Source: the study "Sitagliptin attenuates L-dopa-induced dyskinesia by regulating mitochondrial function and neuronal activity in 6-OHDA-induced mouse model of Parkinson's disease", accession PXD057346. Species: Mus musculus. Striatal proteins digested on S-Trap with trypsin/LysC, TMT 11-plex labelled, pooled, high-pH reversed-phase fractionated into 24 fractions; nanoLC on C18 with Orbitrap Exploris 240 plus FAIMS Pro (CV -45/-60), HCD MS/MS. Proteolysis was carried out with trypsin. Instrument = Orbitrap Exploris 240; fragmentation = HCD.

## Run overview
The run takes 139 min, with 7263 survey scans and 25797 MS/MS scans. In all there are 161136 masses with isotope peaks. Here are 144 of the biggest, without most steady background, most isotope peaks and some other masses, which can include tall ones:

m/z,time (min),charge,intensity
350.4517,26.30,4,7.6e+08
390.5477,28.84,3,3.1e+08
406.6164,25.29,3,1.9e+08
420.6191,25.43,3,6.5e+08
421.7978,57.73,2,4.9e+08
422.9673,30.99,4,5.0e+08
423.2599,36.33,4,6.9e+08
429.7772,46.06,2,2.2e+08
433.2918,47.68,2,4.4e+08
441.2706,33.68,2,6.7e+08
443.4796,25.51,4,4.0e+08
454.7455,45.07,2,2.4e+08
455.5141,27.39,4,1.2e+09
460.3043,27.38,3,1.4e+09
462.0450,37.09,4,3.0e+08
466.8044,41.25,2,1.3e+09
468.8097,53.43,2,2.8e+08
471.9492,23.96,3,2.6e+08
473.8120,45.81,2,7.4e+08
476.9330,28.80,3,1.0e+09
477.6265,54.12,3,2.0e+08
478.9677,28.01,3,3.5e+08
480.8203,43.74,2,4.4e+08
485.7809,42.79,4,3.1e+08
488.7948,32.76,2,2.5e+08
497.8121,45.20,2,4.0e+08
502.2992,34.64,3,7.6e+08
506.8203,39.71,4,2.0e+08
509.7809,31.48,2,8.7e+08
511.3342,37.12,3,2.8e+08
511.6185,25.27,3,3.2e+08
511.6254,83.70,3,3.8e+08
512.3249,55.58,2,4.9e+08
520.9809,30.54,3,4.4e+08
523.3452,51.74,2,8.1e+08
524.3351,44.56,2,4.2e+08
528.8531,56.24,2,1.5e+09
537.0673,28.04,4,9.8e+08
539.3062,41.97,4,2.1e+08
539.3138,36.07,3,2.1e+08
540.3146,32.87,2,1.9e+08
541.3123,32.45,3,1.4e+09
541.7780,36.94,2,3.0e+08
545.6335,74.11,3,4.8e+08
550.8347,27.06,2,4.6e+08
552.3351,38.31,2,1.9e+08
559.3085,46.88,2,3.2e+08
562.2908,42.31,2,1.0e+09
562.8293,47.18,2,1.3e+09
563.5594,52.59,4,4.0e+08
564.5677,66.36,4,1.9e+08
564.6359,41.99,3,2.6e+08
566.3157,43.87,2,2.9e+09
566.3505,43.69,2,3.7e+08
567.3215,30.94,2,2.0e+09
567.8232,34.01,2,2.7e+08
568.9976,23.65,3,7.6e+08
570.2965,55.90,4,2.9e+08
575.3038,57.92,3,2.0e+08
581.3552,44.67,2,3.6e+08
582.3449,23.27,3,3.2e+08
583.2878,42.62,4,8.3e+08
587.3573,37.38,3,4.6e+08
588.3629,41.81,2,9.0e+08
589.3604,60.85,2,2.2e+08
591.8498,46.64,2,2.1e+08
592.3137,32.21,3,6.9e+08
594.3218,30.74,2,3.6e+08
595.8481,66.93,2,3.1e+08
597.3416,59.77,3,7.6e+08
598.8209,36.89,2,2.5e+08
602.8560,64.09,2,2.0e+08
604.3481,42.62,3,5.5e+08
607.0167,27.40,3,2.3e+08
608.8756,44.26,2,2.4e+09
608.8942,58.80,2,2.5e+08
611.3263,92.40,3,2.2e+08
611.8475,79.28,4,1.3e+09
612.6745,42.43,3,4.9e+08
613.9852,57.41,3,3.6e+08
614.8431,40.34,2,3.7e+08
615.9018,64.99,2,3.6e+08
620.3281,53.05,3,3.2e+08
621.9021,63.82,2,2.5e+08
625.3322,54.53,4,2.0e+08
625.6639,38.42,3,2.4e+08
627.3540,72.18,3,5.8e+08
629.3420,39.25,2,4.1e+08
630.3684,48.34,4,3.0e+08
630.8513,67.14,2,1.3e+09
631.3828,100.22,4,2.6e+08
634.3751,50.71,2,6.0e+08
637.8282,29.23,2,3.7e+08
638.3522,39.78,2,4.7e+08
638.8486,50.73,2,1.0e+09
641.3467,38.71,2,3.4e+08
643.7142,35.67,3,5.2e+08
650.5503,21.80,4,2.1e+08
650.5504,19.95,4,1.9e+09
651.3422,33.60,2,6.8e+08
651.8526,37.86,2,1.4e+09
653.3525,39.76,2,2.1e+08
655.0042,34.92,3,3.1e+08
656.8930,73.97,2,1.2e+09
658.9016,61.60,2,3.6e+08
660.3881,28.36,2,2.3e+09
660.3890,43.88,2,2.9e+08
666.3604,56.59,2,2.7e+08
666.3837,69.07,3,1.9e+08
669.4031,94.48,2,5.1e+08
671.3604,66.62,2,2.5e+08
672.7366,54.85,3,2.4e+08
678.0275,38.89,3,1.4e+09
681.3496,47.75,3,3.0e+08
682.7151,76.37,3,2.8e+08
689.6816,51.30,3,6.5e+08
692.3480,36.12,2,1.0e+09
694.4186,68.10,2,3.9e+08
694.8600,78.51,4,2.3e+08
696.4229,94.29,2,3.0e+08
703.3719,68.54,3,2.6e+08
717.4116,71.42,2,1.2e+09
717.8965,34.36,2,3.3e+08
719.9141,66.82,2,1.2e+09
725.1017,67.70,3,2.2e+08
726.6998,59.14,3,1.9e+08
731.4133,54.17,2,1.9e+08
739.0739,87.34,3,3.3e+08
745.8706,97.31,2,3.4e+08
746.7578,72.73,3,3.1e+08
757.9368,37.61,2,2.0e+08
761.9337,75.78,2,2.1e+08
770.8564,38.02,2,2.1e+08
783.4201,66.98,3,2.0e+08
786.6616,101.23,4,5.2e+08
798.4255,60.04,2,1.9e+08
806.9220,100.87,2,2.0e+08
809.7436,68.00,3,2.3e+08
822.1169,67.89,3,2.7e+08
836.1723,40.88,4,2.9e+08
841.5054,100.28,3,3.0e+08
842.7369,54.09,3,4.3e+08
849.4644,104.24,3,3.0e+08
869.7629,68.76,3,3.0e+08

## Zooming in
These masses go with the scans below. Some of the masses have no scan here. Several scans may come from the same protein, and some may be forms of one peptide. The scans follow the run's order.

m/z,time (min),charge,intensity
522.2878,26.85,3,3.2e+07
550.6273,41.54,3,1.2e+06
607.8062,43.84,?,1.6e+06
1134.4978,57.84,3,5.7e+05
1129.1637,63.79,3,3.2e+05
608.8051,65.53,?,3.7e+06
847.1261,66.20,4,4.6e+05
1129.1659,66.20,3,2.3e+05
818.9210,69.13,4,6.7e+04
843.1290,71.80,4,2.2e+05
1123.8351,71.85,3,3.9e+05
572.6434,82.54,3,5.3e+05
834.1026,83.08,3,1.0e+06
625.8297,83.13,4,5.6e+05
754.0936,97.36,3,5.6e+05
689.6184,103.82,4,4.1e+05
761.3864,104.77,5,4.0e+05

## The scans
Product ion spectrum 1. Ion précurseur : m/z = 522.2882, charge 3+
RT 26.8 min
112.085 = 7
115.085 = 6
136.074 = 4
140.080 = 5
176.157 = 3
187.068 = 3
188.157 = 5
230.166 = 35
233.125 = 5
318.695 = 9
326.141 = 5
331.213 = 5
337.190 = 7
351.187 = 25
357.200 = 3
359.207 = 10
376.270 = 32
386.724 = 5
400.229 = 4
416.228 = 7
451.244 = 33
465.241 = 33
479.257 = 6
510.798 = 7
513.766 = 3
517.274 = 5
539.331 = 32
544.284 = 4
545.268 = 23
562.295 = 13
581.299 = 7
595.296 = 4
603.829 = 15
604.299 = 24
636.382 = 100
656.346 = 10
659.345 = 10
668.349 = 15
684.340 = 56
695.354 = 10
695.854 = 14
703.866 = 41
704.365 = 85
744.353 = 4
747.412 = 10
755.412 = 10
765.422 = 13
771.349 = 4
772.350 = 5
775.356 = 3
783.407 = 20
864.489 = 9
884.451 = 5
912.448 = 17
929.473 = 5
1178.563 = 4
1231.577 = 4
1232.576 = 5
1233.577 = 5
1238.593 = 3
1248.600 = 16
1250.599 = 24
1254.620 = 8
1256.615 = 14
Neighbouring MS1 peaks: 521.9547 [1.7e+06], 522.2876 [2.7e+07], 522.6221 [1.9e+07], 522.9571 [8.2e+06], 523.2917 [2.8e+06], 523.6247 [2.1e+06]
Identified fragments: y3 at 636.38 | b4-NH3 at 684.34 | cleaved tag at 230.17 | b6²⁺ at 465.24 | y1 at 376.27 | y2 at 539.33 | b4²⁺ at 351.19 | b3 at 545.27 | b5-NH3 at 783.41 | b6-NH3 at 912.45 | y8²⁺ at 603.83 | y4 at 765.42 | b1 at 359.21 | y4-H2O at 747.41 | y3²⁺ at 318.70 | y5 at 864.49 | b2 at 416.23 | y6²⁺ at 510.80 | imm R-NH3 at 112.09 | a3 at 517.27 | a1 at 331.21 | b6 at 929.47 | b8²⁺ at 595.30 | imm Y at 136.07 | b7²⁺ at 513.77 | internal GE at 187.07
Best candidate: (tmt)-EGERVEPYK(tmt), secure
Protein: ATP-dependent RNA helicase A (Dhx9, O70133)

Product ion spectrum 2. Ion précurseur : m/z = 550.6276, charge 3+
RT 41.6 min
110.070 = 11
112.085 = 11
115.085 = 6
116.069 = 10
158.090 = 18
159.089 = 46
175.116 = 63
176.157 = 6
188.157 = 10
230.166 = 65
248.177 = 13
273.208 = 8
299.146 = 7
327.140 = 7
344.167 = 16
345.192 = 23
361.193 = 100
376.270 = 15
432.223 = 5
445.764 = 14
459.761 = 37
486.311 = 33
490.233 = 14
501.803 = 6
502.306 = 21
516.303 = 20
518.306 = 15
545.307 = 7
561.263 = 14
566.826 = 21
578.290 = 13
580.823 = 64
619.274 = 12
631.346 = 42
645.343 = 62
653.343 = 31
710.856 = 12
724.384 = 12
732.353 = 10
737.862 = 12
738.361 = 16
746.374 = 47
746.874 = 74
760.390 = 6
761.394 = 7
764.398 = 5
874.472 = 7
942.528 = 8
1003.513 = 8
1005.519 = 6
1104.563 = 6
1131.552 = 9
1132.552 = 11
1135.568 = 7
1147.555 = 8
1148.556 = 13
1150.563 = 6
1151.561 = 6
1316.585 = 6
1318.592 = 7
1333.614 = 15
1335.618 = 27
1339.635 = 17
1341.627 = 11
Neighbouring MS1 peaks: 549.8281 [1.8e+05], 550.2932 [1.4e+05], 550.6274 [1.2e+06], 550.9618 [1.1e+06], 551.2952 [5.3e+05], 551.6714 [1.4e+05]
Identified fragments: y2 at 361.19 | cleaved tag at 230.17 | b6²⁺ at 580.82 | y1 at 175.12 | b7²⁺ at 645.34 | imm W at 159.09 | b4²⁺ at 459.76 | y8²⁺ at 653.34 | b1 at 345.19 | b5²⁺ at 516.30 | y1-NH3 at 158.09 | y2-NH3 at 344.17 | b3 at 561.26 | y3 at 490.23 | y4 at 619.27 | imm R-NH3 at 112.09 | y5 at 732.35 | y6²⁺ at 545.31 | b2 at 432.22
Best candidate: (tmt)-DSEK(tmt)IEEWR, secure
Protein: Protein O-GlcNAcase (Oga, Q9EQQ9)

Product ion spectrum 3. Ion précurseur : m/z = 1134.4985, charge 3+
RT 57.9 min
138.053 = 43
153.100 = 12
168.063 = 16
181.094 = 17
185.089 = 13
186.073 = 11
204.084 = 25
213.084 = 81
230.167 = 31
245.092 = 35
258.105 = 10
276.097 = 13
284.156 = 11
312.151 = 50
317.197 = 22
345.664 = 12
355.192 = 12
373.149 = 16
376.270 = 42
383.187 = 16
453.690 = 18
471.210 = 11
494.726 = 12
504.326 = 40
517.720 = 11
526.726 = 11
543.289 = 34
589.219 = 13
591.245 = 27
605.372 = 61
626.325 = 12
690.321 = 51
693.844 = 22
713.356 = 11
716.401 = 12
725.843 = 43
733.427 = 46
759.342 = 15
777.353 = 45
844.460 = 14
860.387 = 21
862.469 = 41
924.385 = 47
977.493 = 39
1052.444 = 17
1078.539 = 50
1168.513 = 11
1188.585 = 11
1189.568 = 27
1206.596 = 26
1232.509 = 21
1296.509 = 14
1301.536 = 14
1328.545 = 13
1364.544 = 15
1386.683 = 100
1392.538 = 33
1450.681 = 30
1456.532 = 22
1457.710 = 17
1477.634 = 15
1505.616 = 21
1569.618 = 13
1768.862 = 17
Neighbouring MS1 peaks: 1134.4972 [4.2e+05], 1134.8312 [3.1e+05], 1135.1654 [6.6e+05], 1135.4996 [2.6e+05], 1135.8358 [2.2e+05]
Identified fragments: y10-CH4SO at 1386.68 | y3 at 605.37 | internal PDV at 312.15 | y7 at 1078.54 | b6 at 924.39 | y4 at 733.43 | y10²⁺ at 725.84 | y1 at 376.27 | y5 at 862.47 | y2 at 504.33 | y6 at 977.49 | b3 at 543.29 | cleaved tag at 230.17 | y10 at 1450.68 | y8-NH3 at 1189.57 | y8 at 1206.60 | b1 at 317.20 | b10 at 1456.53 | y10-CH4SO²⁺ at 693.84 | b7 at 1052.44 | y14-CH4SO at 1768.86 | internal PDVA at 383.19 | internal PM(ox)Q at 373.15 | b9 at 1296.51 | y5-H2O at 844.46 | b11 at 1569.62 | internal PM(ox)QTD at 589.22 | y4-NH3 at 716.40 | y8-H2O at 1188.59
Best candidate: (tmt)-SPEM(diox)SMQEDC(cam)IPDVAPM(ox)QTDEQTQK(tmt), favoured; alternatively (tmt)-SPEMSM(diox)QEDC(cam)IPDVAPM(ox)QTDEQTQK(tmt), outside chance
These differ only in where the modification sits.
Protein: Protein O-GlcNAcase (Oga, Q9EQQ9)

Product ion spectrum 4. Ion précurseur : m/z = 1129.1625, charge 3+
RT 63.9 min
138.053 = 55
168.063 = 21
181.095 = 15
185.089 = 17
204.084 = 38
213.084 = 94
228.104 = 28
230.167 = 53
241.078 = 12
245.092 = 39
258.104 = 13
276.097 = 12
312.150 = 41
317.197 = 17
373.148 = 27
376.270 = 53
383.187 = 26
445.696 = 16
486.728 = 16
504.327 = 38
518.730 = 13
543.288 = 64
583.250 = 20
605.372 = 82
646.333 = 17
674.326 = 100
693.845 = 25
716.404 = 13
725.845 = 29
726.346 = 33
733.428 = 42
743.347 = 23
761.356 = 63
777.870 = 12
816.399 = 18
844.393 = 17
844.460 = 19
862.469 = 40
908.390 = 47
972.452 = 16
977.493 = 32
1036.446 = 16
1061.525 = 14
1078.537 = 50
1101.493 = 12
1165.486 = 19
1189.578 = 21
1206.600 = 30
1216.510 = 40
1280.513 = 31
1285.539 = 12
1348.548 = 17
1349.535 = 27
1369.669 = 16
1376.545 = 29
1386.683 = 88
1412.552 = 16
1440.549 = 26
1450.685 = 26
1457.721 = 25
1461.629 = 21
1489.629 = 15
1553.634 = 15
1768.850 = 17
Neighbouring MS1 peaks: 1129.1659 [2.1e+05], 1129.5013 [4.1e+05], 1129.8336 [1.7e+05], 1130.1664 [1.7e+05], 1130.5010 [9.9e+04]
Identified fragments: b4 at 674.33 | internal PD at 213.08 | y10-CH4SO at 1386.68 | y3 at 605.37 | b3 at 543.29 | b5 at 761.36 | y1 at 376.27 | cleaved tag at 230.17 | y7 at 1078.54 | b6 at 908.39 | y4 at 733.43 | internal PDV at 312.15 | y5 at 862.47 | b9-CH4SO at 1216.51 | internal PM(ox) at 245.09 | y2 at 504.33 | y10²⁺+i at 726.35 | y6 at 977.49 | b9 at 1280.51 | y8 at 1206.60 | b10-CH4SO at 1376.55 | y10²⁺ at 725.85 | internal PM(ox)Q at 373.15 | internal PDVA at 383.19 | b10 at 1440.55 | y10 at 1450.69 | y10-CH4SO²⁺ at 693.85 | y11-CH4SO at 1457.72 | b5-H2O at 743.35 | y8-NH3 at 1189.58 | y5-H2O at 844.46 | b8 at 1165.49 | internal PD-CO at 185.09 | b6-CH4SO at 844.39 | a4 at 646.33 | b1 at 317.20 | a10 at 1412.55 | b7 at 1036.45 | b7-CH4SO at 972.45 | b11 at 1553.63 | b11-CH4SO at 1489.63 | y4-NH3 at 716.40 | internal QE at 258.10 | internal M(ox)Q at 276.10 | b8-CH4SO at 1101.49
Best candidate: (tmt)-SPEMSM(ox)QEDC(cam)IPDVAPM(ox)QTDEQTQK(tmt), secure
Protein: Protein O-GlcNAcase (Oga, Q9EQQ9)

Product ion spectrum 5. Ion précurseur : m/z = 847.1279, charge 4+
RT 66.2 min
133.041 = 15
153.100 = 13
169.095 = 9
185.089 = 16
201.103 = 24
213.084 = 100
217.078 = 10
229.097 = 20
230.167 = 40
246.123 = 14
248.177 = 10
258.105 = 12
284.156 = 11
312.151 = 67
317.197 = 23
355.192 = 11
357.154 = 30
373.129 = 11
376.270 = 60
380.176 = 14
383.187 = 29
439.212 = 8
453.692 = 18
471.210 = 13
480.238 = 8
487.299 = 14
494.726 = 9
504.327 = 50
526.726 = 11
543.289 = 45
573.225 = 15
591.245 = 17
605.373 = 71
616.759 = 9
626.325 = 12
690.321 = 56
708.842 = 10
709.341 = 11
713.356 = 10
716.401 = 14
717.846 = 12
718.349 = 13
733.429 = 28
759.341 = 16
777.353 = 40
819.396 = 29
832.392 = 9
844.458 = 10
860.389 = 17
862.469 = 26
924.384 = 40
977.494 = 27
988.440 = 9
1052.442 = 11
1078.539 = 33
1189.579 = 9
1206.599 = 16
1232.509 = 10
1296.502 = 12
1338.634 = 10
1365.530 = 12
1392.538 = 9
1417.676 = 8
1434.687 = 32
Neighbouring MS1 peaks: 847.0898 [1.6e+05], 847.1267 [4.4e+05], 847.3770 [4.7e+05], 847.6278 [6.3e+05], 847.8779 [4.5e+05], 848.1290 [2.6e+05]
Same neutral mass as scan 4, in a different charge state, but 2 min later. A modification may sit on another residue here, which would move the fragments between the two sites. Shared peaks include that scan's y1, y2, y3, y4, y5, y6, y7 and y8.
Identified fragments: internal PD at 213.08 | y3 at 605.37 | internal PDV at 312.15 | y1 at 376.27 | b4 at 690.32 | y2 at 504.33 | b3 at 543.29 | cleaved tag at 230.17 | b5 at 777.35 | b6 at 924.38 | y7 at 1078.54 | y10 at 1434.69 | internal PMQ at 357.15 | internal PDVA at 383.19 | y4 at 733.43 | y6 at 977.49 | y5 at 862.47 | internal PM-CO at 201.10 | b1 at 317.20 | internal PM at 229.10 | b6-CH4SO at 860.39 | y8 at 1206.60 | b5-H2O at 759.34 | internal PD-CO at 185.09 | imm C(cam) at 133.04 | internal PMQTD at 573.23 | y2-NH3 at 487.30 | y4-NH3 at 716.40 | y10²⁺+i at 718.35 | y10²⁺ at 717.85 | b4-CH4SO at 626.33 | b9 at 1296.50 | internal QE at 258.11 | y10-NH3²⁺ at 709.34 | internal QED at 373.13 | b7 at 1052.44 | b5-CH4SO at 713.36 | y10-H2O²⁺ at 708.84 | b9-CH4SO at 1232.51 | internal TD at 217.08 | y5-H2O at 844.46 | b10-CH4SO at 1392.54 | y8-NH3 at 1189.58 | internal AP at 169.10 | b7-CH4SO at 988.44 | internal PDVAP at 480.24
Best candidate: (tmt)-SPEM(ox)SM(ox)QEDC(cam)IPDVAPMQTDEQTQK(tmt), secure
Protein: Protein O-GlcNAcase (Oga, Q9EQQ9)

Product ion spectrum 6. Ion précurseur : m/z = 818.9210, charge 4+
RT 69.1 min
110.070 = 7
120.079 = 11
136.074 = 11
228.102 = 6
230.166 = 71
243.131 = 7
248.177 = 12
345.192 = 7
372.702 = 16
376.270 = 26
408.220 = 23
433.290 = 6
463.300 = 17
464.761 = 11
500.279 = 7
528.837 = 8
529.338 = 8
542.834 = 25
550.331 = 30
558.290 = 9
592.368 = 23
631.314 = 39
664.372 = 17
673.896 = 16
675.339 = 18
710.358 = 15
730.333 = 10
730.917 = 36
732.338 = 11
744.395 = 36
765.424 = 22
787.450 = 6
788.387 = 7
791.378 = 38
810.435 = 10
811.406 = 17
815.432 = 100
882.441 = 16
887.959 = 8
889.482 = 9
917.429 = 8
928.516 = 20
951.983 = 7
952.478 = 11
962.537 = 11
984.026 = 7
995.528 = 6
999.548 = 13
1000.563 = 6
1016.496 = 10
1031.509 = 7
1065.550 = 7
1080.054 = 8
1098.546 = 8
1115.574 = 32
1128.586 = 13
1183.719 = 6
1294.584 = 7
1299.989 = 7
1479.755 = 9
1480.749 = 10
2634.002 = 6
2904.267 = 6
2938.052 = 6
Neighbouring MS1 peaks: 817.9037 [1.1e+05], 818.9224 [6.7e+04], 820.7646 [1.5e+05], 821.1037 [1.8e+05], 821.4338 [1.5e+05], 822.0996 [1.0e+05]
Identified fragments: b6 at 815.43 | cleaved tag at 230.17 | b4 at 631.31 | b5 at 744.40 | y9 at 1115.57 | y3 at 550.33 | y1 at 376.27 | y6-NH3²⁺ at 408.22 | y11²⁺ at 765.42 | b7 at 928.52 | y2 at 463.30 | y4 at 664.37 | b9 at 1128.59 | b8 at 999.55 | y14²⁺+i at 952.48 | y15²⁺ at 1016.50 | y7 at 889.48 | y9²⁺ at 558.29 | y9-NH3 at 1098.55 | y14²⁺ at 951.98 | internal EL at 243.13
Best candidate: (tmt)-ASNELALAELEEDEGK(tmt)PEGPANSSK(tmt), secure
Protein: Ras-related protein Rab-15 (Rab15, Q8K386)

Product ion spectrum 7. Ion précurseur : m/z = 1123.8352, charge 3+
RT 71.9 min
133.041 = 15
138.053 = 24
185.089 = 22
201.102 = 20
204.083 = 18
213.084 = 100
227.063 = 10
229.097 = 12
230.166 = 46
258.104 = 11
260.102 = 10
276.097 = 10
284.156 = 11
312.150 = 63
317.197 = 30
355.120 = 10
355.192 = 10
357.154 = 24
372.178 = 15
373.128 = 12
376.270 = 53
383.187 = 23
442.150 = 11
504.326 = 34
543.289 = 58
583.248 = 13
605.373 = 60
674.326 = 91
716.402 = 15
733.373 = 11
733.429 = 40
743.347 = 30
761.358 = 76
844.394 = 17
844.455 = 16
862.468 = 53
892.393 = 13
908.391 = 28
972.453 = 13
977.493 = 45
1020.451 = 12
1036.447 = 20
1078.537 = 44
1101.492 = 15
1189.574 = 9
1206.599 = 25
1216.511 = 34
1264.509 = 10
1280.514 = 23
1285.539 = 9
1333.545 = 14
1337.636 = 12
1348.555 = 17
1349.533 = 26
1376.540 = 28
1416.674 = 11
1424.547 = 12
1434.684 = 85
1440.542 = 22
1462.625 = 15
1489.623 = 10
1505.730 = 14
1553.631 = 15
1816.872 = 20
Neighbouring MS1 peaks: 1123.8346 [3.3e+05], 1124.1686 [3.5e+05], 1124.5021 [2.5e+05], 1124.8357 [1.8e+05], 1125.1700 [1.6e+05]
Relative to scan 4, the neutral mass is about 15.98 Da lighter. Shared peaks include that scan's y1, y2, y3, y4, y5, y6, y7 and y8. Shifted by that mass: that scan's y10 to 1434.68.
Identified fragments: internal PD at 213.08 | b4 at 674.33 | y10 at 1434.68 | b5 at 761.36 | internal PDV at 312.15 | y3 at 605.37 | b3 at 543.29 | y1 at 376.27 | y5 at 862.47 | cleaved tag at 230.17 | y6 at 977.49 | y7 at 1078.54 | y4 at 733.43 | b9-CH4SO at 1216.51 | y2 at 504.33 | b5-H2O at 743.35 | b1 at 317.20 | b6 at 908.39 | b10-CH4SO at 1376.54 | y8 at 1206.60 | internal PMQ at 357.15 | internal PDVA at 383.19 | b9 at 1280.51 | internal PD-CO at 185.09 | b10 at 1440.54 | b7 at 1036.45 | internal PM-CO at 201.10 | y14 at 1816.87 | b6-CH4SO at 844.39 | y5-H2O at 844.46 | b11 at 1553.63 | b8-CH4SO at 1101.49 | y4-NH3 at 716.40 | imm C(cam) at 133.04 | y11 at 1505.73 | b7-CH4SO at 972.45 | y9 at 1337.64 | internal PM at 229.10 | internal QED at 373.13 | y10-H2O at 1416.67 | internal QE at 258.10 | internal MQ at 260.10 | internal M(ox)Q at 276.10 | b11-CH4SO at 1489.62 | internal QED-H2O at 355.12 | y8-NH3 at 1189.57
Best candidate: (tmt)-SPEMSM(ox)QEDC(cam)IPDVAPMQTDEQTQK(tmt), secure
Protein: Protein O-GlcNAcase (Oga, Q9EQQ9)

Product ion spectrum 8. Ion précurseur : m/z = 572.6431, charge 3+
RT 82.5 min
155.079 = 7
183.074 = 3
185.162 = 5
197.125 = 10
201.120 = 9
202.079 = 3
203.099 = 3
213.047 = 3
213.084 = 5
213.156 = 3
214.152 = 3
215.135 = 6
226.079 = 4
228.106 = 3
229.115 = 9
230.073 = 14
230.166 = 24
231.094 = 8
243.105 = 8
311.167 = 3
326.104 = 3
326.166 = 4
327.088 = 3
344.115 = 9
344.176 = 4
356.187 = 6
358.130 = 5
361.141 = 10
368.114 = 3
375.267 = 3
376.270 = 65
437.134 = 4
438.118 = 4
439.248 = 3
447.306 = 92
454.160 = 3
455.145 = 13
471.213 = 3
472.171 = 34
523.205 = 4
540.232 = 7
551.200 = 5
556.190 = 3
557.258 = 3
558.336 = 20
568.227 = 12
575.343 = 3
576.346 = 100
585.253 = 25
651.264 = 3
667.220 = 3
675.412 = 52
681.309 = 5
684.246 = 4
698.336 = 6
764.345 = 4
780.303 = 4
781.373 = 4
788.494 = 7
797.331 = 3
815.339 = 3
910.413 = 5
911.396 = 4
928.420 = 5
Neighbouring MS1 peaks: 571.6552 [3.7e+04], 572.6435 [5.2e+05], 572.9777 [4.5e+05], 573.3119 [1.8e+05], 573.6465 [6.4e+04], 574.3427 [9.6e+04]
Identified fragments: y3 at 576.35 | y2 at 447.31 | y1 at 376.27 | y4 at 675.41 | b4 at 472.17 | b5 at 585.25 | cleaved tag at 230.17 | y3-H2O at 558.34 | b2 at 230.07 | b4-NH3 at 455.15 | b5-NH3 at 568.23 | internal LT-H2O at 197.13 | b3 at 344.12 | internal VE-CO at 201.12 | internal VE at 229.12 | internal NQ at 243.11 | internal TE at 231.09 | y5 at 788.49 | b6 at 698.34 | internal NQI at 356.19 | internal LT at 215.14 | internal DNQ at 358.13 | internal IV-CO at 185.16 | internal TE-H2O at 213.08 | b6-NH3 at 681.31 | b8-H2O at 910.41 | b8 at 928.42 | b8-NH3 at 911.40 | b7-H2O at 781.37 | internal LTE-H2O at 326.17 | internal LTE at 344.18 | a5 at 557.26 | internal TE-CO at 203.10 | b3-NH3 at 327.09 | b3-H2O at 326.10 | a2 at 202.08 | internal IV at 213.16 | b4-H2O at 454.16 | internal DNQI at 471.21 | b2-NH3 at 213.05
Best candidate: NDNQILTEIVEAK(tmt), secure
Protein: Protein O-GlcNAcase (Oga, Q9EQQ9)

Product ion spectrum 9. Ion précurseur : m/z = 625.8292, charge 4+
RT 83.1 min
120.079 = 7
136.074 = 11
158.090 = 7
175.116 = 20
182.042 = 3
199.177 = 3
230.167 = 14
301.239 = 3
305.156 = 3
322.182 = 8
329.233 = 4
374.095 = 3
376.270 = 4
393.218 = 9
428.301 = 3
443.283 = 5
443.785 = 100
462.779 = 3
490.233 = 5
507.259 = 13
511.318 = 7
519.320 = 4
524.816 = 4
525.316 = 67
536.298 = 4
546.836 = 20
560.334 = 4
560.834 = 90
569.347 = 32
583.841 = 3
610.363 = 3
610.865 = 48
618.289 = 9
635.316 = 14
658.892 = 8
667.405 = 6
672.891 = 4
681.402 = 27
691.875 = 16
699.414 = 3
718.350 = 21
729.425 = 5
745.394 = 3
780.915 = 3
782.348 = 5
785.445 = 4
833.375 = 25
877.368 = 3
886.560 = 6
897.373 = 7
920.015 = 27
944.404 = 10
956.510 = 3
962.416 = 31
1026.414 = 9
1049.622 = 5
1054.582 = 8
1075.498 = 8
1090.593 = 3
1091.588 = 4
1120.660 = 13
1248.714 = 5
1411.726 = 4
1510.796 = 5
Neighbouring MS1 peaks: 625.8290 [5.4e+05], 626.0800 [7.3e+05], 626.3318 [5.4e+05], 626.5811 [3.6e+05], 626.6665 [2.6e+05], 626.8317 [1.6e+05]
Identified fragments: b4²⁺ at 443.79 | b6²⁺ at 560.83 | b5²⁺ at 525.32 | y8-CH4SO at 962.42 | b8²⁺ at 681.40 | y7-CH4SO at 833.38 | y6-CH4SO at 718.35 | y1 at 175.12 | y5 at 635.32 | cleaved tag at 230.17 | y4 at 507.26 | b6 at 1120.66 | imm Y at 136.07 | y5-NH3 at 618.29 | y3 at 393.22 | y8 at 1026.41 | y9-CH4SO at 1075.50 | y2 at 322.18 | imm F at 120.08 | y1-NH3 at 158.09 | y7 at 897.37 | b4 at 886.56 | b7 at 1248.71 | y6 at 782.35 | b5 at 1049.62 | y4-NH3 at 490.23 | b9-NH3²⁺ at 729.43 | b8-NH3²⁺ at 672.89 | y2-NH3 at 305.16
Best candidate: (tmt)-IK(tmt)ADYAQLLEDM(ox)QNAFR, secure
Protein: V-type proton ATPase catalytic subunit A (Atp6v1a, P50516)

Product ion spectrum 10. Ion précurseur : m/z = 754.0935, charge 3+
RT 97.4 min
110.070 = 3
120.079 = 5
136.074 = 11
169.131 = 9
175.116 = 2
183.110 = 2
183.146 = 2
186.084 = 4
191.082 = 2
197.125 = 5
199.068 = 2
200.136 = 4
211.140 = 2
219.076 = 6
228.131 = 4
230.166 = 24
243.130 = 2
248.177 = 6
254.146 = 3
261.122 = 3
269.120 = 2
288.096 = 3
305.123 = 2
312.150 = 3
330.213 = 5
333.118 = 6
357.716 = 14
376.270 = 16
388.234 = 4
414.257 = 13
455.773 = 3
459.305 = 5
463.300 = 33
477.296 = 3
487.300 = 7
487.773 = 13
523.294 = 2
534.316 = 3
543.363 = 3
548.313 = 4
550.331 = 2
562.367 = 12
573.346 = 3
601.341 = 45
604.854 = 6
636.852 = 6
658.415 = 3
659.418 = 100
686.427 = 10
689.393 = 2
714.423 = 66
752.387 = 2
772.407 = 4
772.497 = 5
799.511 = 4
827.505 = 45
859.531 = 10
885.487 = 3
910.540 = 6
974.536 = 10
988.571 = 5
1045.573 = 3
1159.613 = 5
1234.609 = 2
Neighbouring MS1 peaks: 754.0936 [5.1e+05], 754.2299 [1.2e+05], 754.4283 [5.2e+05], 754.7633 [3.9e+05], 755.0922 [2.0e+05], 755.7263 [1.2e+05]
Identified fragments: y4 at 659.42 | b5 at 714.42 | b6 at 827.51 | b4 at 601.34 | y2 at 463.30 | cleaved tag at 230.17 | y1 at 376.27 | y3 at 562.37 | y6 at 859.53 | b7 at 974.54 | a5 at 686.43 | internal PV-CO at 169.13 | b3 at 487.30 | internal M(ox)A at 219.08 | b7-CH4SO at 910.54 | internal M(ox)AN at 333.12 | y7 at 988.57 | y5 at 772.50 | y4²⁺ at 330.21 | a3 at 459.31 | internal PV at 197.13 | b9 at 1159.61 | b2 at 388.23 | internal NL-CO at 200.14 | internal AN at 186.08 | internal NL at 228.13 | a6 at 799.51 | b8 at 1045.57 | a4 at 573.35 | internal LM(ox) at 261.12 | internal LP at 211.14 | internal LP-CO at 183.15 | internal M(ox)A-CO at 191.08 | internal LE at 243.13
Best candidate: (tmt)-ASVNLLM(ox)ANLESLPVSK(tmt), secure
Protein: Calcium-dependent secretion activator 2 (Cadps2, Q8BYR5)

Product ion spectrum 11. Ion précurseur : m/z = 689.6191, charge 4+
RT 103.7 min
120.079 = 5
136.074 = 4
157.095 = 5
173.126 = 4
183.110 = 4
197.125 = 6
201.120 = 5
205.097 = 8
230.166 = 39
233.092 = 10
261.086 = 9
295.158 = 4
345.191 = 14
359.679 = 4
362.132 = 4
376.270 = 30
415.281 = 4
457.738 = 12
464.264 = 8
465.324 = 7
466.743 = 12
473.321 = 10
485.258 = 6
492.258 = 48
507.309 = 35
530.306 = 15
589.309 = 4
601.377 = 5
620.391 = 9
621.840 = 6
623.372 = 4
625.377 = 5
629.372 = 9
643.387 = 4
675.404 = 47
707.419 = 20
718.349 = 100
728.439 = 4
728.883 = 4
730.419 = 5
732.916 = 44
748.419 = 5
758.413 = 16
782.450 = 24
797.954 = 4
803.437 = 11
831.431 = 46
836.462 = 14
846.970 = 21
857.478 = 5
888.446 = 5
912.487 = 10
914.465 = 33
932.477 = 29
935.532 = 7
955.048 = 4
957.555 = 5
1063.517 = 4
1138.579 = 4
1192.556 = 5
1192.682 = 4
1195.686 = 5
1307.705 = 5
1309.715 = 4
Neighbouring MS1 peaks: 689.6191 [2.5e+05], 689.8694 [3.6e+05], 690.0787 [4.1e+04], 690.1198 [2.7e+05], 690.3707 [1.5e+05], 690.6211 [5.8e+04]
Identified fragments: b4 at 718.35 | b2 at 492.26 | y8²⁺ at 675.40 | b5 at 831.43 | y9²⁺ at 732.92 | cleaved tag at 230.17 | y2 at 507.31 | b6-H2O at 914.47 | y1 at 376.27 | b6 at 932.48 | y10²⁺ at 782.45 | y11²⁺ at 846.97 | y4 at 707.42 | internal DGK(tmt) at 530.31 | y5 at 836.46 | b1 at 345.19 | a5 at 803.44 | internal TM at 233.09 | y12²⁺ at 912.49 | y3 at 620.39 | internal VDGK(tmt) at 629.37 | internal ME at 261.09 | a2 at 464.26 | internal TM-CO at 205.10 | y6 at 935.53 | b8 at 1192.56 | imm F at 120.08 | internal SI at 201.12 | b3 at 589.31 | internal GK(tmt)VE at 643.39 | b7 at 1063.52 | internal TME at 362.13 | internal GK(tmt) at 415.28 | internal SI-H2O at 183.11 | internal SI-CO at 173.13
Best candidate: (tmt)-DFPELTMEVDGK(tmt)VESIMK(tmt), secure
Protein: V-type proton ATPase catalytic subunit A (Atp6v1a, P50516)

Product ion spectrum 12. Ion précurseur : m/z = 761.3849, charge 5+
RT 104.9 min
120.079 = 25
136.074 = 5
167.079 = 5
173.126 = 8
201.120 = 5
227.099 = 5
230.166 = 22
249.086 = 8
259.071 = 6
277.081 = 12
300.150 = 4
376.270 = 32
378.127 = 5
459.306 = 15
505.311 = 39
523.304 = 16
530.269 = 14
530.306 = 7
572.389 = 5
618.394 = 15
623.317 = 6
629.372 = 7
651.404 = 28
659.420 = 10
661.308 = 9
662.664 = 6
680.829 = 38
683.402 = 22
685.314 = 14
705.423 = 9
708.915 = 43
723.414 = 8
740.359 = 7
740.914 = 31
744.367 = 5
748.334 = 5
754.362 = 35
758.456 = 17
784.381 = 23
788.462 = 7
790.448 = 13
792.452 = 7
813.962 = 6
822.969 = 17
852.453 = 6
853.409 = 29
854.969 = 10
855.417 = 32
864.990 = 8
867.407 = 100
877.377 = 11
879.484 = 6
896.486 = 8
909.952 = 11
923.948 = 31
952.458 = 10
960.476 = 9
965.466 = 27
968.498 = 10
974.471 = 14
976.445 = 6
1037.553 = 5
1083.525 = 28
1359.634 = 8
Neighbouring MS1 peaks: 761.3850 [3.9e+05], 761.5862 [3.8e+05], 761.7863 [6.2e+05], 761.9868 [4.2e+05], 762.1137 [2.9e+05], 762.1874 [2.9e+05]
Identified fragments: b13²⁺ at 867.41 | y9-CH4SO²⁺ at 708.92 | b10²⁺ at 680.83 | b11²⁺ at 754.36 | y1 at 376.27 | b14²⁺ at 923.95 | y9²⁺ at 740.91 | y8-CH4SO²⁺ at 651.40 | b15-H2O²⁺ at 965.47 | imm F at 120.08 | cleaved tag at 230.17 | y8²⁺ at 683.40 | y11-CH4SO²⁺ at 822.97 | y2 at 523.30 | y2-CH4SO at 459.31 | b15²⁺ at 974.47 | b3 at 530.27 | y10²⁺ at 790.45 | internal M(ox)E at 277.08 | b6 at 877.38 | y4-CH4SO at 659.42 | y11²⁺ at 854.97 | b4 at 661.31 | y4 at 723.41 | internal TM(ox) at 249.09 | internal SI-CO at 173.13 | y5-CH4SO at 788.46 | internal VDGK(tmt) at 629.37 | internal DGK(tmt) at 530.31 | internal M(ox)E-H2O at 259.07 | y5 at 852.45 | b9²⁺ at 623.32 | b7 at 976.45 | b5 at 748.33 | internal SI at 201.12 | internal PE at 227.10 | internal TM(ox)E at 378.13 | y3-CH4SO at 572.39
Best candidate: (tmt)-GNEMSEVLRDFPELTM(ox)EVDGK(tmt)VESIM(ox)K(tmt), secure
Protein: V-type proton ATPase catalytic subunit A (Atp6v1a, P50516)

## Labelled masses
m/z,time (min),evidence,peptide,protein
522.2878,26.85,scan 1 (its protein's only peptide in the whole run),(tmt)-EGERVEPYK(tmt),Dhx9 (rests on one peptide)
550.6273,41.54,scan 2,(tmt)-DSEK(tmt)IEEWR,Oga
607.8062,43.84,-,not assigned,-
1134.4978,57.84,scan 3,(tmt)-SPEM(diox)SMQEDC(cam)IPDVAPM(ox)QTDEQTQK(tmt) (site uncertain),Oga
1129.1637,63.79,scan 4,(tmt)-SPEMSM(ox)QEDC(cam)IPDVAPM(ox)QTDEQTQK(tmt),Oga
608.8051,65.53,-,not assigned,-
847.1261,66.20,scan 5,(tmt)-SPEM(ox)SM(ox)QEDC(cam)IPDVAPMQTDEQTQK(tmt),Oga
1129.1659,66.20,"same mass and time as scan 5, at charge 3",(tmt)-SPEM(ox)SM(ox)QEDC(cam)IPDVAPMQTDEQTQK(tmt),Oga
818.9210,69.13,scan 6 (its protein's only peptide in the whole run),(tmt)-ASNELALAELEEDEGK(tmt)PEGPANSSK(tmt),Rab15 (rests on one peptide)
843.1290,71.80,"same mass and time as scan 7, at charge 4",(tmt)-SPEMSM(ox)QEDC(cam)IPDVAPMQTDEQTQK(tmt),Oga
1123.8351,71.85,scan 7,(tmt)-SPEMSM(ox)QEDC(cam)IPDVAPMQTDEQTQK(tmt),Oga
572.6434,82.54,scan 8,NDNQILTEIVEAK(tmt),Oga
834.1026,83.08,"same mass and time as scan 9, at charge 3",(tmt)-IK(tmt)ADYAQLLEDM(ox)QNAFR,Atp6v1a
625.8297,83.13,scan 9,(tmt)-IK(tmt)ADYAQLLEDM(ox)QNAFR,Atp6v1a
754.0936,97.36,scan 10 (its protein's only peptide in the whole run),(tmt)-ASVNLLM(ox)ANLESLPVSK(tmt),Cadps2 (rests on one peptide)
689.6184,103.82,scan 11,(tmt)-DFPELTMEVDGK(tmt)VESIMK(tmt),Atp6v1a
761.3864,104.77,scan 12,(tmt)-GNEMSEVLRDFPELTM(ox)EVDGK(tmt)VESIM(ox)K(tmt),Atp6v1a

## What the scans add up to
- Scans 2, 3, 4, 5, 7 and 8: 3 peptides of Protein O-GlcNAcase (Oga, Q9EQQ9). These scans cover residues 479-491, 511-535 and 600-608 of its 916 residues.
- Scans 9, 11 and 12: 3 peptides of V-type proton ATPase catalytic subunit A (Atp6v1a, P50516). These scans cover residues 281-307 and 597-613 of its 617 residues.